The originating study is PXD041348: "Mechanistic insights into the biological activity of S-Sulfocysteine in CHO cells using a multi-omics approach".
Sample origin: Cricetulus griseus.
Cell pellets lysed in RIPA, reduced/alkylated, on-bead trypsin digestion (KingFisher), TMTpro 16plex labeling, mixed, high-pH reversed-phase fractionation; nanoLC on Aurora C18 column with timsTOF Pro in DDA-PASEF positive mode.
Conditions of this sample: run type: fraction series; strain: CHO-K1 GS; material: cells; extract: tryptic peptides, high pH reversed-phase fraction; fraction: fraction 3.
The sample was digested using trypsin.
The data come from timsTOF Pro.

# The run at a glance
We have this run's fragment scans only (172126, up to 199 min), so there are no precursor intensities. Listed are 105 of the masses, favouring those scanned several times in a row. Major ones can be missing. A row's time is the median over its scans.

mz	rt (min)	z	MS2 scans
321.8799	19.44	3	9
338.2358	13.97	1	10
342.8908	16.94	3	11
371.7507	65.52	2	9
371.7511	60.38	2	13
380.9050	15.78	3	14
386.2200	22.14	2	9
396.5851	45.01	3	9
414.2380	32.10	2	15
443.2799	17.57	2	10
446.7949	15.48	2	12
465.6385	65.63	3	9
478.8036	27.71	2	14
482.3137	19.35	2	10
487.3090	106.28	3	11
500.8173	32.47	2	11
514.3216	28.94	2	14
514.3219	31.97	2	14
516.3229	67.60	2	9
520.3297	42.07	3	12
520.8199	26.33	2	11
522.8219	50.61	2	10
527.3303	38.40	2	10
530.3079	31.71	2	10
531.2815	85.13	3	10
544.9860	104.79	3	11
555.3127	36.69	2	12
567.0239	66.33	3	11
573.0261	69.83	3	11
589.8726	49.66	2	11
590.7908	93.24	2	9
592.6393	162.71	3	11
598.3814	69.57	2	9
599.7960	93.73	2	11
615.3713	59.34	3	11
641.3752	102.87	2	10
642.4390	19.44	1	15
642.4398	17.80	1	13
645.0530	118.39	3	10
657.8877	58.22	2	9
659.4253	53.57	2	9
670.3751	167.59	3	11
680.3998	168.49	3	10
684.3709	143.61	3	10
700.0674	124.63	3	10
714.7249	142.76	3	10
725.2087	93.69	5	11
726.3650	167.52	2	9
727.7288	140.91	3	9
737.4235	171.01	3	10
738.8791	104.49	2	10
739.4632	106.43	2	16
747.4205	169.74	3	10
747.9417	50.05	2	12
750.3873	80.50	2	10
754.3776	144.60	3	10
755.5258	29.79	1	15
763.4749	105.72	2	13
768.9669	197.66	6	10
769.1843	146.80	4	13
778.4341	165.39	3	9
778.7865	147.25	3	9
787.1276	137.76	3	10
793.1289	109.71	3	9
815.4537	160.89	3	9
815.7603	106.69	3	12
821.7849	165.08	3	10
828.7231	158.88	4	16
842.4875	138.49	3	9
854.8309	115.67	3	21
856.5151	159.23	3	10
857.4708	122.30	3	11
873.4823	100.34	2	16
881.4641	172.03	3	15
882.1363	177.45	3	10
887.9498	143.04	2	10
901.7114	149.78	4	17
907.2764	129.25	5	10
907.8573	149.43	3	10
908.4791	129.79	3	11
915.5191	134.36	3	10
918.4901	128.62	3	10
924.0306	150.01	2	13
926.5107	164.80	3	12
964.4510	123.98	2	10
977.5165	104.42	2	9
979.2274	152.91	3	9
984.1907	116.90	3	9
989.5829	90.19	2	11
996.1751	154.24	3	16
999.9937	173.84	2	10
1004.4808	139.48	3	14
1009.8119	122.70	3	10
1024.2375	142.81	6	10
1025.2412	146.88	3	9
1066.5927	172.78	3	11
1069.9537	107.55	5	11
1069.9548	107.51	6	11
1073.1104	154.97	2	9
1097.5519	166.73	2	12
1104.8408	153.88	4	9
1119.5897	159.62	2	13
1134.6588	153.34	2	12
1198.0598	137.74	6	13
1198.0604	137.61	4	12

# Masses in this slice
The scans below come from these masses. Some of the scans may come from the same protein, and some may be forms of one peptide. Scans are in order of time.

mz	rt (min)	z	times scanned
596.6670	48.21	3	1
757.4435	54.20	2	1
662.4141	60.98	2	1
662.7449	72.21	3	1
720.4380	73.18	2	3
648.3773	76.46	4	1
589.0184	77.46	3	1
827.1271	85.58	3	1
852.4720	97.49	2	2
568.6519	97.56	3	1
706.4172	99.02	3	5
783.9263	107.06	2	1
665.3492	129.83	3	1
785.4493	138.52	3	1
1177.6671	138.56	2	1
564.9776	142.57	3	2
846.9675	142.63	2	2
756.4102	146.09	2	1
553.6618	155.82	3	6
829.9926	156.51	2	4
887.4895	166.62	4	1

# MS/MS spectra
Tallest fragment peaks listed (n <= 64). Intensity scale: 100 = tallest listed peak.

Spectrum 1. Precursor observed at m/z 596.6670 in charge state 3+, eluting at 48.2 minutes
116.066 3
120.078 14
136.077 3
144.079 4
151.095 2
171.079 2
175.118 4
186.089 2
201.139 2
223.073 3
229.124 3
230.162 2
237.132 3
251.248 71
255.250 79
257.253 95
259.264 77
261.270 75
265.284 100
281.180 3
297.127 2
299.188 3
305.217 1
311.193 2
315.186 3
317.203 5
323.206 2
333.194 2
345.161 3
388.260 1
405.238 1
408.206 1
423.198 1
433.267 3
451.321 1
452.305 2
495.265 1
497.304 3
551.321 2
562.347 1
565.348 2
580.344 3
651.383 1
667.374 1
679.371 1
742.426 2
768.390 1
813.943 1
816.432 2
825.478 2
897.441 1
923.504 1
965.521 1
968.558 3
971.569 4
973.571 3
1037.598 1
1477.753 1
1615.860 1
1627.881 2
Proposed sequence: [+304.2071]-QFSQQEEK[+304.2071]R [90%]
From: non-specific serine/threonine protein kinase (Stk10, A0A9J7GAF4)
Peak annotations: 175.118 y1, 433.267 b1, 580.344 b2, 667.374 b3, 923.504 b5, 120.078 immonium F, 305.217 intact tag

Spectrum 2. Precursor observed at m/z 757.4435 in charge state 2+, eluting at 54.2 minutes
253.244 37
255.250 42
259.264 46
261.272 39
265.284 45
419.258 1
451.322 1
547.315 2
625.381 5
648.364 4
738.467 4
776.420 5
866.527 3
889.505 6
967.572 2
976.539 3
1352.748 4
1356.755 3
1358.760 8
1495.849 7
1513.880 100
Proposed sequence: [+304.2071]-NQTQLSSK[+304.2071] [90%]
From: non-specific serine/threonine protein kinase (Stk10, A0A9J7GAF4)
Peak annotations: 451.322 y1, 625.381 y3, 738.467 y4, 866.527 y5, 967.572 y6, 419.258 b1, 547.315 b2, 648.364 b3, 776.420 b4, 889.505 b5, 976.539 b6, 1513.880 parent

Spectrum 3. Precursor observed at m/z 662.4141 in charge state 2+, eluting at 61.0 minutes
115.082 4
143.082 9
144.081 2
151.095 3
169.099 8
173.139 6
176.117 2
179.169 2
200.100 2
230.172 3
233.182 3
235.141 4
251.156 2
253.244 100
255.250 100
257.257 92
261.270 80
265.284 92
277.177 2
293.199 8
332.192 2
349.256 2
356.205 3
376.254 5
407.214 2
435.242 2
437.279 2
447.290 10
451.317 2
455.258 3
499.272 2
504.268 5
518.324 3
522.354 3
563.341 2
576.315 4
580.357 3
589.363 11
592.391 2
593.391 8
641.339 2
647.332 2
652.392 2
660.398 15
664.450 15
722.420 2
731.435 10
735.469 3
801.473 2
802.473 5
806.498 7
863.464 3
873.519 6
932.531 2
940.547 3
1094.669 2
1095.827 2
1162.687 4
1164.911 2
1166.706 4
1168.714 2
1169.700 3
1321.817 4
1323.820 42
Proposed sequence: [+304.2071]-AAAAAAAAK[+304.2071] [90%]
From: Large ribosomal subunit protein eL14 (Rpl14, A0A8C2L675)
Peak annotations: 451.317 y1, 522.354 y2, 593.391 y3, 735.469 y5, 806.498 y6, 376.254 b1, 447.290 b2, 518.324 b3, 589.363 b4, 660.398 b5, 731.435 b6, 802.473 b7, 873.519 b8, 1323.820 parent

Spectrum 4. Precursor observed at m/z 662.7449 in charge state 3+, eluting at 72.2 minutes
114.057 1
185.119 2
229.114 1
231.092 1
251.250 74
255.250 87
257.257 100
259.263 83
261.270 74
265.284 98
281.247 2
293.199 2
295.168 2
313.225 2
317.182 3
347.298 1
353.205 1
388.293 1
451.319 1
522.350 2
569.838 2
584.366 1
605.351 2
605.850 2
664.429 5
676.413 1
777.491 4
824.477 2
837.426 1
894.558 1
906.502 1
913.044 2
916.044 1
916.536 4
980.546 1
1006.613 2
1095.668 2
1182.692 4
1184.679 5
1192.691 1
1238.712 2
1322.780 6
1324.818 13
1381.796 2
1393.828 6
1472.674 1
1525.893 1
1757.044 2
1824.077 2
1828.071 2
Proposed sequence: [+304.2071]-NK[+304.2071]ETGALAAAK[+304.2071] [90%]
From: non-specific serine/threonine protein kinase (Stk10, A0A9J7GAF4)
Peak annotations: 451.319 y1, 522.350 y2, 664.429 y4, 1006.613 y8, 569.838 b5²⁺, 605.351 b6²⁺, 1322.780 b7, 1393.828 b8, 1192.691 b6-NH3, 605.850 b6²⁺ 13C

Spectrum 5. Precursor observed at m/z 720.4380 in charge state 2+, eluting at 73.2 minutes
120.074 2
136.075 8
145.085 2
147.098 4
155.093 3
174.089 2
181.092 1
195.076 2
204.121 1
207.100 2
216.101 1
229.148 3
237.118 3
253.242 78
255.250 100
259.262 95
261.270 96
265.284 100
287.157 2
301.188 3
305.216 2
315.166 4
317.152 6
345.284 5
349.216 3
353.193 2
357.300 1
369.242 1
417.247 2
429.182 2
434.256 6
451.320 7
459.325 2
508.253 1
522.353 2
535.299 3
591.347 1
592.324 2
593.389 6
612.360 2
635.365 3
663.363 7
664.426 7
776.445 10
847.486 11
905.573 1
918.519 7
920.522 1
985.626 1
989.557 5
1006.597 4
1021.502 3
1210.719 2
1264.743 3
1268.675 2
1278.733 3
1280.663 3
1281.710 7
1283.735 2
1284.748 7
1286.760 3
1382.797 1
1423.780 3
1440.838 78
Relative to scan 4, this peptide measures about 546.35 Da lighter. Shared peaks include that scan's y1, y2 and y4. Shifted by that mass: scan 4's b7 to 776.445 (b5 here), b8 to 847.486 (b6 here).
Proposed sequence: [+304.2071]-ETGALAAAK[+304.2071] [90%]
From: non-specific serine/threonine protein kinase (Stk10, A0A9J7GAF4)
Peak annotations: 451.320 y1, 522.353 y2, 593.389 y3, 664.426 y4, 905.573 y7, 434.256 b1, 535.299 b2, 592.324 b3, 663.363 b4, 776.445 b5, 847.486 b6, 918.519 b7, 989.557 b8, 635.365 a4, 305.216 intact tag

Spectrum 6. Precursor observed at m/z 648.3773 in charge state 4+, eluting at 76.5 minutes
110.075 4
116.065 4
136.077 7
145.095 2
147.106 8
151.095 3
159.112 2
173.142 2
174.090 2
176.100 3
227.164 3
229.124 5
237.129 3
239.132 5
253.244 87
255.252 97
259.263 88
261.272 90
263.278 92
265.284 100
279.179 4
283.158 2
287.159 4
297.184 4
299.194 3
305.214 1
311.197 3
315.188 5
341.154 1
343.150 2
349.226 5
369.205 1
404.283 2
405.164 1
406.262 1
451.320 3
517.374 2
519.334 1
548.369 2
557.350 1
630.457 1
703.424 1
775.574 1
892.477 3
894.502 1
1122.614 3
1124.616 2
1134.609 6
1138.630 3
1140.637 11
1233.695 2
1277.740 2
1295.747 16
Proposed sequence: unknown

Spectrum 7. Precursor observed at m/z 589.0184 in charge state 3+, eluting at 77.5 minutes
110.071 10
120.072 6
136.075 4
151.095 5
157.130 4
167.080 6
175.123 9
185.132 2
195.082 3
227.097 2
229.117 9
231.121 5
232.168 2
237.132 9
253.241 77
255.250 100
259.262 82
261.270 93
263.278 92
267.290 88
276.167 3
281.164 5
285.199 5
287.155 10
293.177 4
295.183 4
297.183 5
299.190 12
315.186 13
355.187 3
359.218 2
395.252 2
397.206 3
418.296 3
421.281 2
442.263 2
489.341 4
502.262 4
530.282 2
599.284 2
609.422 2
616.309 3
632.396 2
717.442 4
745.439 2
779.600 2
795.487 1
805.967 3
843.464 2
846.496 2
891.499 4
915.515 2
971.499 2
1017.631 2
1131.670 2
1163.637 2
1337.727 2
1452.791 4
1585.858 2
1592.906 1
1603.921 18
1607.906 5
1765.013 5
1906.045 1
Proposed sequence: [+304.2071]-IALDK[+304.2071]NPETR [90%]
From: non-specific serine/threonine protein kinase (Stk10, A0A9J7GAF4)
Peak annotations: 276.167 y2, 502.262 y4, 616.309 y5, 1163.637 y7, 418.296 b1, 489.341 b2, 717.442 b4, 632.396 b6²⁺, 745.439 b8²⁺, 599.284 y5-NH3

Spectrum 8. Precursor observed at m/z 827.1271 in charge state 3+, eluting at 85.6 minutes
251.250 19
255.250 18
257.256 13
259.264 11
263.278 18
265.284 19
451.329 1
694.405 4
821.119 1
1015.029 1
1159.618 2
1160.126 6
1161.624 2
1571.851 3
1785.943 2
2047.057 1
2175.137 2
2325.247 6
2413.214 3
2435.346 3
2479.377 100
Proposed sequence: [+304.2071]-ANQSRPNSVALETLGGEK[+304.2071] [60%]
From: non-specific serine/threonine protein kinase (Stk10, A0A9J7GAF4), if the peptide is right
Peak annotations: 694.405 y4, 1159.618 b8, 1571.851 b12, 1785.943 b14, 1015.029 b17²⁺, 821.119 parent-H2O³⁺, 2479.377 parent

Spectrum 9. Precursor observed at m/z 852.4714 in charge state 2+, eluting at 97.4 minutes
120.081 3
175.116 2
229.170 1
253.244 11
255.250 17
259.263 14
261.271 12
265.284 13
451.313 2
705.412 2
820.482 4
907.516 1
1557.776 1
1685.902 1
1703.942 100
Proposed sequence: [+304.2071]-GLTEPQIQVVC[+57.0215]R [60%]
From: non-specific serine/threonine protein kinase (Stk10, A0A9J7GAF4), if the peptide is right
Peak annotations: 175.116 y1, 705.412 b4, 1703.942 parent

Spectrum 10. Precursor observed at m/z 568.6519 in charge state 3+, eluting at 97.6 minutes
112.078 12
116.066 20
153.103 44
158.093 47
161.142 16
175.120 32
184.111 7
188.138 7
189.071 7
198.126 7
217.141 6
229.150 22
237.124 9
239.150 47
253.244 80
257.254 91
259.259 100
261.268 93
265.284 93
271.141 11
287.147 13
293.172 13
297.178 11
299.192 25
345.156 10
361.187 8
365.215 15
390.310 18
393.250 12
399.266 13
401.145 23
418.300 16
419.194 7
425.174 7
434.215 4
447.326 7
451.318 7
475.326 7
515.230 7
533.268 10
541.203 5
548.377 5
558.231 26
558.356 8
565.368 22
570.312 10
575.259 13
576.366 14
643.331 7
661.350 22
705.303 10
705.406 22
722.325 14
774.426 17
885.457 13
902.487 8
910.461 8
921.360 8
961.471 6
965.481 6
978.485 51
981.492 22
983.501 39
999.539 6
Proposed sequence: [+304.2071]-GLTEPQIQVVC[+57.0215]R [98%]
From: non-specific serine/threonine protein kinase (Stk10, A0A9J7GAF4)
Peak annotations: 175.120 y1, 434.215 y3, 661.350 y5, 774.426 y6, 902.487 y7, 999.539 y8, 475.326 b2, 576.366 b3, 705.406 b4, 158.093 y1-NH3, 885.457 y7-NH3, 558.356 b3-H2O, 447.326 a2, 548.377 a3

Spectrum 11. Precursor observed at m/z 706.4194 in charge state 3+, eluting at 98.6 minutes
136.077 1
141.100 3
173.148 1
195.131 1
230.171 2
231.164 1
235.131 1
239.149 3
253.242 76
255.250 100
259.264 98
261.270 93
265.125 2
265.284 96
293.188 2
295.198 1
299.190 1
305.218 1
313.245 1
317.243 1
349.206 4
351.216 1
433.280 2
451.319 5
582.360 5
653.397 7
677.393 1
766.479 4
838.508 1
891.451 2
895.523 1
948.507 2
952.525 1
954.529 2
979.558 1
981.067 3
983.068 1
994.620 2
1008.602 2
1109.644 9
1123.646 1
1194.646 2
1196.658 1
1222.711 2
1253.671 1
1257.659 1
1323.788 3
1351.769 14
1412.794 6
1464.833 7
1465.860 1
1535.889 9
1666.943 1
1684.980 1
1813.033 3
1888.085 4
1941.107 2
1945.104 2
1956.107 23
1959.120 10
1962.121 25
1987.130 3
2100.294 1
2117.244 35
Proposed sequence: [+304.2071]-QK[+304.2071]EDLELAMK[+304.2071] [90%]
From: non-specific serine/threonine protein kinase (Stk10, A0A9J7GAF4)
Peak annotations: 451.319 y1, 582.360 y2, 653.397 y3, 766.479 y4, 895.523 y5, 1008.602 y6, 1123.646 y7, 1684.980 y9, 994.620 b3, 1109.644 b4, 1351.769 b6, 1535.889 b8, 1666.943 b9, 2117.244 parent

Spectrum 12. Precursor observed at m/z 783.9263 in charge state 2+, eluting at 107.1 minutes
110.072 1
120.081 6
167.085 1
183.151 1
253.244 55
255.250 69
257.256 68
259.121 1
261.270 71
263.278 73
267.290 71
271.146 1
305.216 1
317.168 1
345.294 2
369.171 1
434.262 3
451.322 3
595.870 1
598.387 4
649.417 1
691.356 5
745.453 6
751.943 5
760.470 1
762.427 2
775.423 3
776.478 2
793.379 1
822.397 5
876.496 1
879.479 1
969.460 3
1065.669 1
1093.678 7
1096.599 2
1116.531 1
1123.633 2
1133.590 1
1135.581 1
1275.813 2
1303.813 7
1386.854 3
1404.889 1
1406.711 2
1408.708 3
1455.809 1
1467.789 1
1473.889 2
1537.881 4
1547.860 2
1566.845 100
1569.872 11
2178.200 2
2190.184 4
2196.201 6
Proposed sequence: [+304.2071]-EQEMFFK[+304.2071] [90%]
From: non-specific serine/threonine protein kinase (Stk10, A0A9J7GAF4)
Peak annotations: 451.322 y1, 598.387 y2, 745.453 y3, 876.496 y4, 1133.590 y6, 434.262 b1, 691.356 b3, 822.397 b4, 969.460 b5, 1116.531 b6, 1566.845 parent, 120.081 immonium F, 305.216 intact tag

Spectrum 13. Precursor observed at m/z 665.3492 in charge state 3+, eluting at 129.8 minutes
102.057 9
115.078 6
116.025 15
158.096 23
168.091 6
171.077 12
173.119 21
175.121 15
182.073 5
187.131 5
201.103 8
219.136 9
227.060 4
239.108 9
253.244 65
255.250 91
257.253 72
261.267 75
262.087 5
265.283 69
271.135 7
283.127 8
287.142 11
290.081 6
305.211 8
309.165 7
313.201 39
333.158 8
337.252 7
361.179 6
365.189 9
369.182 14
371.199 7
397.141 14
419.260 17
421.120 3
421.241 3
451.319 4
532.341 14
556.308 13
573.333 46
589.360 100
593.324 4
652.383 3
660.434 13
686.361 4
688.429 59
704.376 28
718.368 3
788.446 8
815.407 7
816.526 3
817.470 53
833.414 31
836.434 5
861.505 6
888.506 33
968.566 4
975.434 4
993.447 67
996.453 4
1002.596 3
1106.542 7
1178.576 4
Proposed sequence: [+304.2071]-NLGVEAIC[+57.0215]EMPSLTR [99%]
From: DNA excision repair protein ERCC-6-like (Ercc6l, G3I0H1)
Peak annotations: 175.121 y1, 573.333 y5, 704.376 y6, 833.414 y7, 993.447 y8, 1106.542 y9, 419.260 b1, 532.341 b2, 589.360 b3, 688.429 b4, 817.470 b5, 888.506 b6, 556.308 y5-NH3, 686.361 y6-H2O, 815.407 y7-H2O, 975.434 y8-H2O, 660.434 a4, 262.087 int C[+57.0215]E-CO, 290.081 int C[+57.0215]E, 421.120 int C[+57.0215]EM, 305.211 intact tag

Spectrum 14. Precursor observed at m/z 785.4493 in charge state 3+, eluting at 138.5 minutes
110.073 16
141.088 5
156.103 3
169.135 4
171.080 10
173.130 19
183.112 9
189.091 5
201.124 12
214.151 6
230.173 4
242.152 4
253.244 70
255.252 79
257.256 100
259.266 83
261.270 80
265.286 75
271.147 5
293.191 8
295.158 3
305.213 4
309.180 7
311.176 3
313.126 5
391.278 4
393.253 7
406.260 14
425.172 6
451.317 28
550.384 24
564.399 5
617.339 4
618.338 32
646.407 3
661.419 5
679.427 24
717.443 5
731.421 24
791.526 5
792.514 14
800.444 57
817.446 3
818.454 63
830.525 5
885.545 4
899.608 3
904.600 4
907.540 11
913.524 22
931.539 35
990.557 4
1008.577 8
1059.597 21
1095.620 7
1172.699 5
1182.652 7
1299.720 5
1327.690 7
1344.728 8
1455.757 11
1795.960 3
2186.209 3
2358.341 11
Proposed sequence: [+304.2071]-TPDLSIQLSSTDLEVK[+304.2071] [75%]
Peak annotations: 451.317 y1, 550.384 y2, 679.427 y3, 792.514 y4, 907.540 y5, 1008.577 y6, 1095.620 y7, 1182.652 y8, 406.260 b1, 618.338 b3, 731.421 b4, 818.454 b5, 931.539 b6, 1059.597 b7, 661.419 y3-H2O, 800.444 b5-H2O, 913.524 b6-H2O, 305.213 intact tag

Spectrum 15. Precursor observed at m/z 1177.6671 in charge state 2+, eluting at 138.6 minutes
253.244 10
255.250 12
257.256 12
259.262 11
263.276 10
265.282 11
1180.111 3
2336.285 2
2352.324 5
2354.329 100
Proposed sequence: [+304.2071]-TPDLSIQLSSTDLEVK[+304.2071] [40%]
Peak annotations: 2354.329 parent

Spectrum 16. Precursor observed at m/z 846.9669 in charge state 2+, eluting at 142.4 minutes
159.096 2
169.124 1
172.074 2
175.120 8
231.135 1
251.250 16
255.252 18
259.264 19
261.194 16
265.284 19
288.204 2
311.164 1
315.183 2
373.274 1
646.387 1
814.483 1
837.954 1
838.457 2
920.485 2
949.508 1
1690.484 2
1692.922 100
Proposed sequence: [+304.2071]-AGNVLMTLEGDIR [90%]
From: non-specific serine/threonine protein kinase (Stk10, A0A9J7GAF4)
Peak annotations: 175.120 y1, 288.204 y2, 646.387 b4, 837.954 parent-H2O²⁺, 838.457 parent-NH3²⁺, 1692.922 parent

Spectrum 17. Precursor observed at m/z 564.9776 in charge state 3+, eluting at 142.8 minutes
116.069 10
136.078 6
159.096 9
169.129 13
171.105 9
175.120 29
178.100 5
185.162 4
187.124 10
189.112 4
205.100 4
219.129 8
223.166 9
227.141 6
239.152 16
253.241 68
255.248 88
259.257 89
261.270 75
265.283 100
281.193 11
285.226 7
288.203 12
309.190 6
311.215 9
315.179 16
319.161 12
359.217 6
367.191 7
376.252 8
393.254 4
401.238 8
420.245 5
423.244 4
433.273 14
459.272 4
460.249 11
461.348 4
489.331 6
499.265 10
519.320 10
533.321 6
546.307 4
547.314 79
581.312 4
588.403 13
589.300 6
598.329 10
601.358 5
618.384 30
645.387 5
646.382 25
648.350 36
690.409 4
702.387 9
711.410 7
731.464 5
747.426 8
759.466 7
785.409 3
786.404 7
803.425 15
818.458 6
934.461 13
The same neutral mass as scan 16, at another charge and at about the same time. The peaks in common include scan 16's b4, y1 and y2.
Proposed sequence: [+304.2071]-AGNVLMTLEGDIR [99%]
From: non-specific serine/threonine protein kinase (Stk10, A0A9J7GAF4)
Peak annotations: 175.120 y1, 288.203 y2, 460.249 y4, 589.300 y5, 702.387 y6, 803.425 y7, 934.461 y8, 376.252 b1, 433.273 b2, 547.314 b3, 646.382 b4, 759.466 b5, 785.409 y7-H2O, 786.404 y7-NH3, 519.320 a3

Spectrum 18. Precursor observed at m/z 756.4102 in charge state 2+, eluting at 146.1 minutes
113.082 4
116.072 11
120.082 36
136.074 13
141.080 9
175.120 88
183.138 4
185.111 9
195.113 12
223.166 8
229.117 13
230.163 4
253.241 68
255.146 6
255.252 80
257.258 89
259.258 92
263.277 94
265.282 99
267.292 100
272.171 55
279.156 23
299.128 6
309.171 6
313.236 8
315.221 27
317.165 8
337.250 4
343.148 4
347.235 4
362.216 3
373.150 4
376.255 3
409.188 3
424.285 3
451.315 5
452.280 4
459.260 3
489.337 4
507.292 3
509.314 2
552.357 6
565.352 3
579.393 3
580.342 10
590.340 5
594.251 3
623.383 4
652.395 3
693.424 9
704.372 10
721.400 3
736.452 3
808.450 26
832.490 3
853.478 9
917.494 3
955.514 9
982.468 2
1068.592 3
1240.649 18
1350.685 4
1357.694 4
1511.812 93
Proposed sequence: [+304.2071]-FGALDFLGDPR [99%]
From: Liver carboxylesterase 1-like protein (H671_3g9583, A0A061IFE2)
Peak annotations: 175.120 y1, 272.171 y2, 279.156 y5²⁺, 704.372 y6, 452.280 b1, 509.314 b2, 580.342 b3, 693.424 b4, 808.450 b5, 955.514 b6, 1068.592 b7, 1240.649 b9, 255.146 y2-NH3, 424.285 a1, 552.357 a3, 1511.812 parent, 120.082 immonium F

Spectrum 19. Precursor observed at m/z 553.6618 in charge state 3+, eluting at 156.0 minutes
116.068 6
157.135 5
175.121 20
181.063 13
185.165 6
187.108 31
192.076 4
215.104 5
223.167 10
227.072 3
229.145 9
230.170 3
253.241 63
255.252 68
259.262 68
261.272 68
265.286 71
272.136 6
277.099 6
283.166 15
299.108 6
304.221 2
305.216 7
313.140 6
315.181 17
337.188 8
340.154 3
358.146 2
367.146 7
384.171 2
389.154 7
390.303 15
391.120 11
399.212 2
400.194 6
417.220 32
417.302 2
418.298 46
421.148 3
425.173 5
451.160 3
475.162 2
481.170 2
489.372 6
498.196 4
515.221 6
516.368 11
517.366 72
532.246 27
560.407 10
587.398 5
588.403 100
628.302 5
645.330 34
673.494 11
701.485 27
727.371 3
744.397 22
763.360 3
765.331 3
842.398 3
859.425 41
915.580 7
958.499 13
Proposed sequence: [+304.2071]-LVAIVDVIDQNR [99%]
From: Large ribosomal subunit protein eL14 (Rpl14, A0A8C2L675)
Peak annotations: 175.121 y1, 417.220 y3, 532.246 y4, 645.330 y5, 744.397 y6, 859.425 y7, 958.499 y8, 418.298 b1, 517.366 b2, 588.403 b3, 701.485 b4, 915.580 b6, 272.136 y2-NH3, 399.212 y3-H2O, 400.194 y3-NH3, 515.221 y4-NH3, 628.302 y5-NH3, 727.371 y6-NH3, 842.398 y7-NH3, 390.303 a1, 489.372 a2, 560.407 a3, 673.494 a4, 187.108 int VD-CO, 215.104 int VD, 305.216 intact tag

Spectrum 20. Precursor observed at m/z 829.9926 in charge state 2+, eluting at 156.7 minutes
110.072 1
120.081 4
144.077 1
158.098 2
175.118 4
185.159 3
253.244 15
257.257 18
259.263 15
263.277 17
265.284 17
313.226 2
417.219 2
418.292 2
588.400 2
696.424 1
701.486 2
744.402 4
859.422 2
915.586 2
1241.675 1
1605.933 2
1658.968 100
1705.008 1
The same neutral mass as scan 19, at another charge. Shared peaks include scan 19's b1, b3, b4, b6, y1, y3, y6 and y7.
Proposed sequence: [+304.2071]-LVAIVDVIDQNR [90%]
From: Large ribosomal subunit protein eL14 (Rpl14, A0A8C2L675)
Peak annotations: 175.118 y1, 417.219 y3, 744.402 y6, 859.422 y7, 1241.675 y11, 418.292 b1, 588.400 b3, 701.486 b4, 915.586 b6, 1658.968 parent

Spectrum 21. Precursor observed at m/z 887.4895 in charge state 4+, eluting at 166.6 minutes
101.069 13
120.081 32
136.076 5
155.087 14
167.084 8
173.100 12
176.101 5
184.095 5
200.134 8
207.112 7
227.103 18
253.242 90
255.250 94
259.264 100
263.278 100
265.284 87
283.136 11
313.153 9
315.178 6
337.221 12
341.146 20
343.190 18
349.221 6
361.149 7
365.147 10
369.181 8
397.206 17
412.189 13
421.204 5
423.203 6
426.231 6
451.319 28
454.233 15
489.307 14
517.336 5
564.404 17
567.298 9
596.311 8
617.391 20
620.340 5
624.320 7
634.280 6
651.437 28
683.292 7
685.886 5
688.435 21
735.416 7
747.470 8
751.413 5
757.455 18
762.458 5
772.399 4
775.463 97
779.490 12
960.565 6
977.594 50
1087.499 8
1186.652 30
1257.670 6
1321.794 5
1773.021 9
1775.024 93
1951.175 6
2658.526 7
Proposed sequence: [+304.2071]-ALQASPGQEALPENLLGSFNDLPTQSIK[+304.2071] [90%]
From: DNA excision repair protein ERCC-6-like (Ercc6l, G3I0H1)
Peak annotations: 451.319 y1, 564.404 y2, 651.437 y3, 779.490 y4, 977.594 y6, 489.307 y6²⁺, 617.391 b3, 688.435 b4, 775.463 b5, 1186.652 b9, 1257.670 b10, 762.458 y4-NH3, 960.565 y6-NH3, 757.455 b5-H2O, 747.470 a5, 313.153 int ASPG, 341.146 int PEN, 454.233 int LPEN, 120.081 immonium F

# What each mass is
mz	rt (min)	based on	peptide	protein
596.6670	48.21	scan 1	[+304.2071]-QFSQQEEK[+304.2071]R	Stk10
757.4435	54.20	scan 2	[+304.2071]-NQTQLSSK[+304.2071]	Stk10
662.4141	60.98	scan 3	[+304.2071]-AAAAAAAAK[+304.2071]	Rpl14
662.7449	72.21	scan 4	[+304.2071]-NK[+304.2071]ETGALAAAK[+304.2071]	Stk10
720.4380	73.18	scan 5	[+304.2071]-ETGALAAAK[+304.2071]	Stk10
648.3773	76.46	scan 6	unlabelled	-
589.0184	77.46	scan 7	[+304.2071]-IALDK[+304.2071]NPETR	Stk10
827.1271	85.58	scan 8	[+304.2071]-ANQSRPNSVALETLGGEK[+304.2071] (uncertain)	Stk10, if the peptide is right
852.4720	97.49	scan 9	[+304.2071]-GLTEPQIQVVC[+57.0215]R (uncertain)	Stk10, if the peptide is right
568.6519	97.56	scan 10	[+304.2071]-GLTEPQIQVVC[+57.0215]R	Stk10
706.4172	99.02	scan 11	[+304.2071]-QK[+304.2071]EDLELAMK[+304.2071]	Stk10
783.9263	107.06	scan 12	[+304.2071]-EQEMFFK[+304.2071]	Stk10
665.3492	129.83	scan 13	[+304.2071]-NLGVEAIC[+57.0215]EMPSLTR	Ercc6l
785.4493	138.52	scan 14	[+304.2071]-TPDLSIQLSSTDLEVK[+304.2071] (uncertain)	-
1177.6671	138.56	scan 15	[+304.2071]-TPDLSIQLSSTDLEVK[+304.2071] (only a guess)	-
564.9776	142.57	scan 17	[+304.2071]-AGNVLMTLEGDIR	Stk10
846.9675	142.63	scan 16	[+304.2071]-AGNVLMTLEGDIR	Stk10
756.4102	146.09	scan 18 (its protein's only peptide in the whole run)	[+304.2071]-FGALDFLGDPR	Liver carboxylesterase 1-like protein (A0A061IFE2) (rests on one peptide)
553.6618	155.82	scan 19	[+304.2071]-LVAIVDVIDQNR	Rpl14
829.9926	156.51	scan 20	[+304.2071]-LVAIVDVIDQNR	Rpl14
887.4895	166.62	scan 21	[+304.2071]-ALQASPGQEALPENLLGSFNDLPTQSIK[+304.2071]	Ercc6l

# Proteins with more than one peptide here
- Scans 1, 2, 4, 5, 7, 10, 11, 12, 16 and 17: 9 peptides of non-specific serine/threonine protein kinase (Stk10, A0A9J7GAF4). These scans cover residues 55-65, 128-139, 160-172, 273-282, 582-589, 705-714, 845-853 and 937-943 of its 970 residues. Scans 8 and 9 may belong here too.
- Scans 3, 19 and 20: 2 peptides of Large ribosomal subunit protein eL14 (Rpl14, A0A8C2L675). These scans cover residues 24-35 and 153-161 of its 213 residues.
- Scans 13 and 21: 2 peptides of DNA excision repair protein ERCC-6-like (Ercc6l, G3I0H1). These scans cover residues 353-367 and 851-878 of its 1249 residues.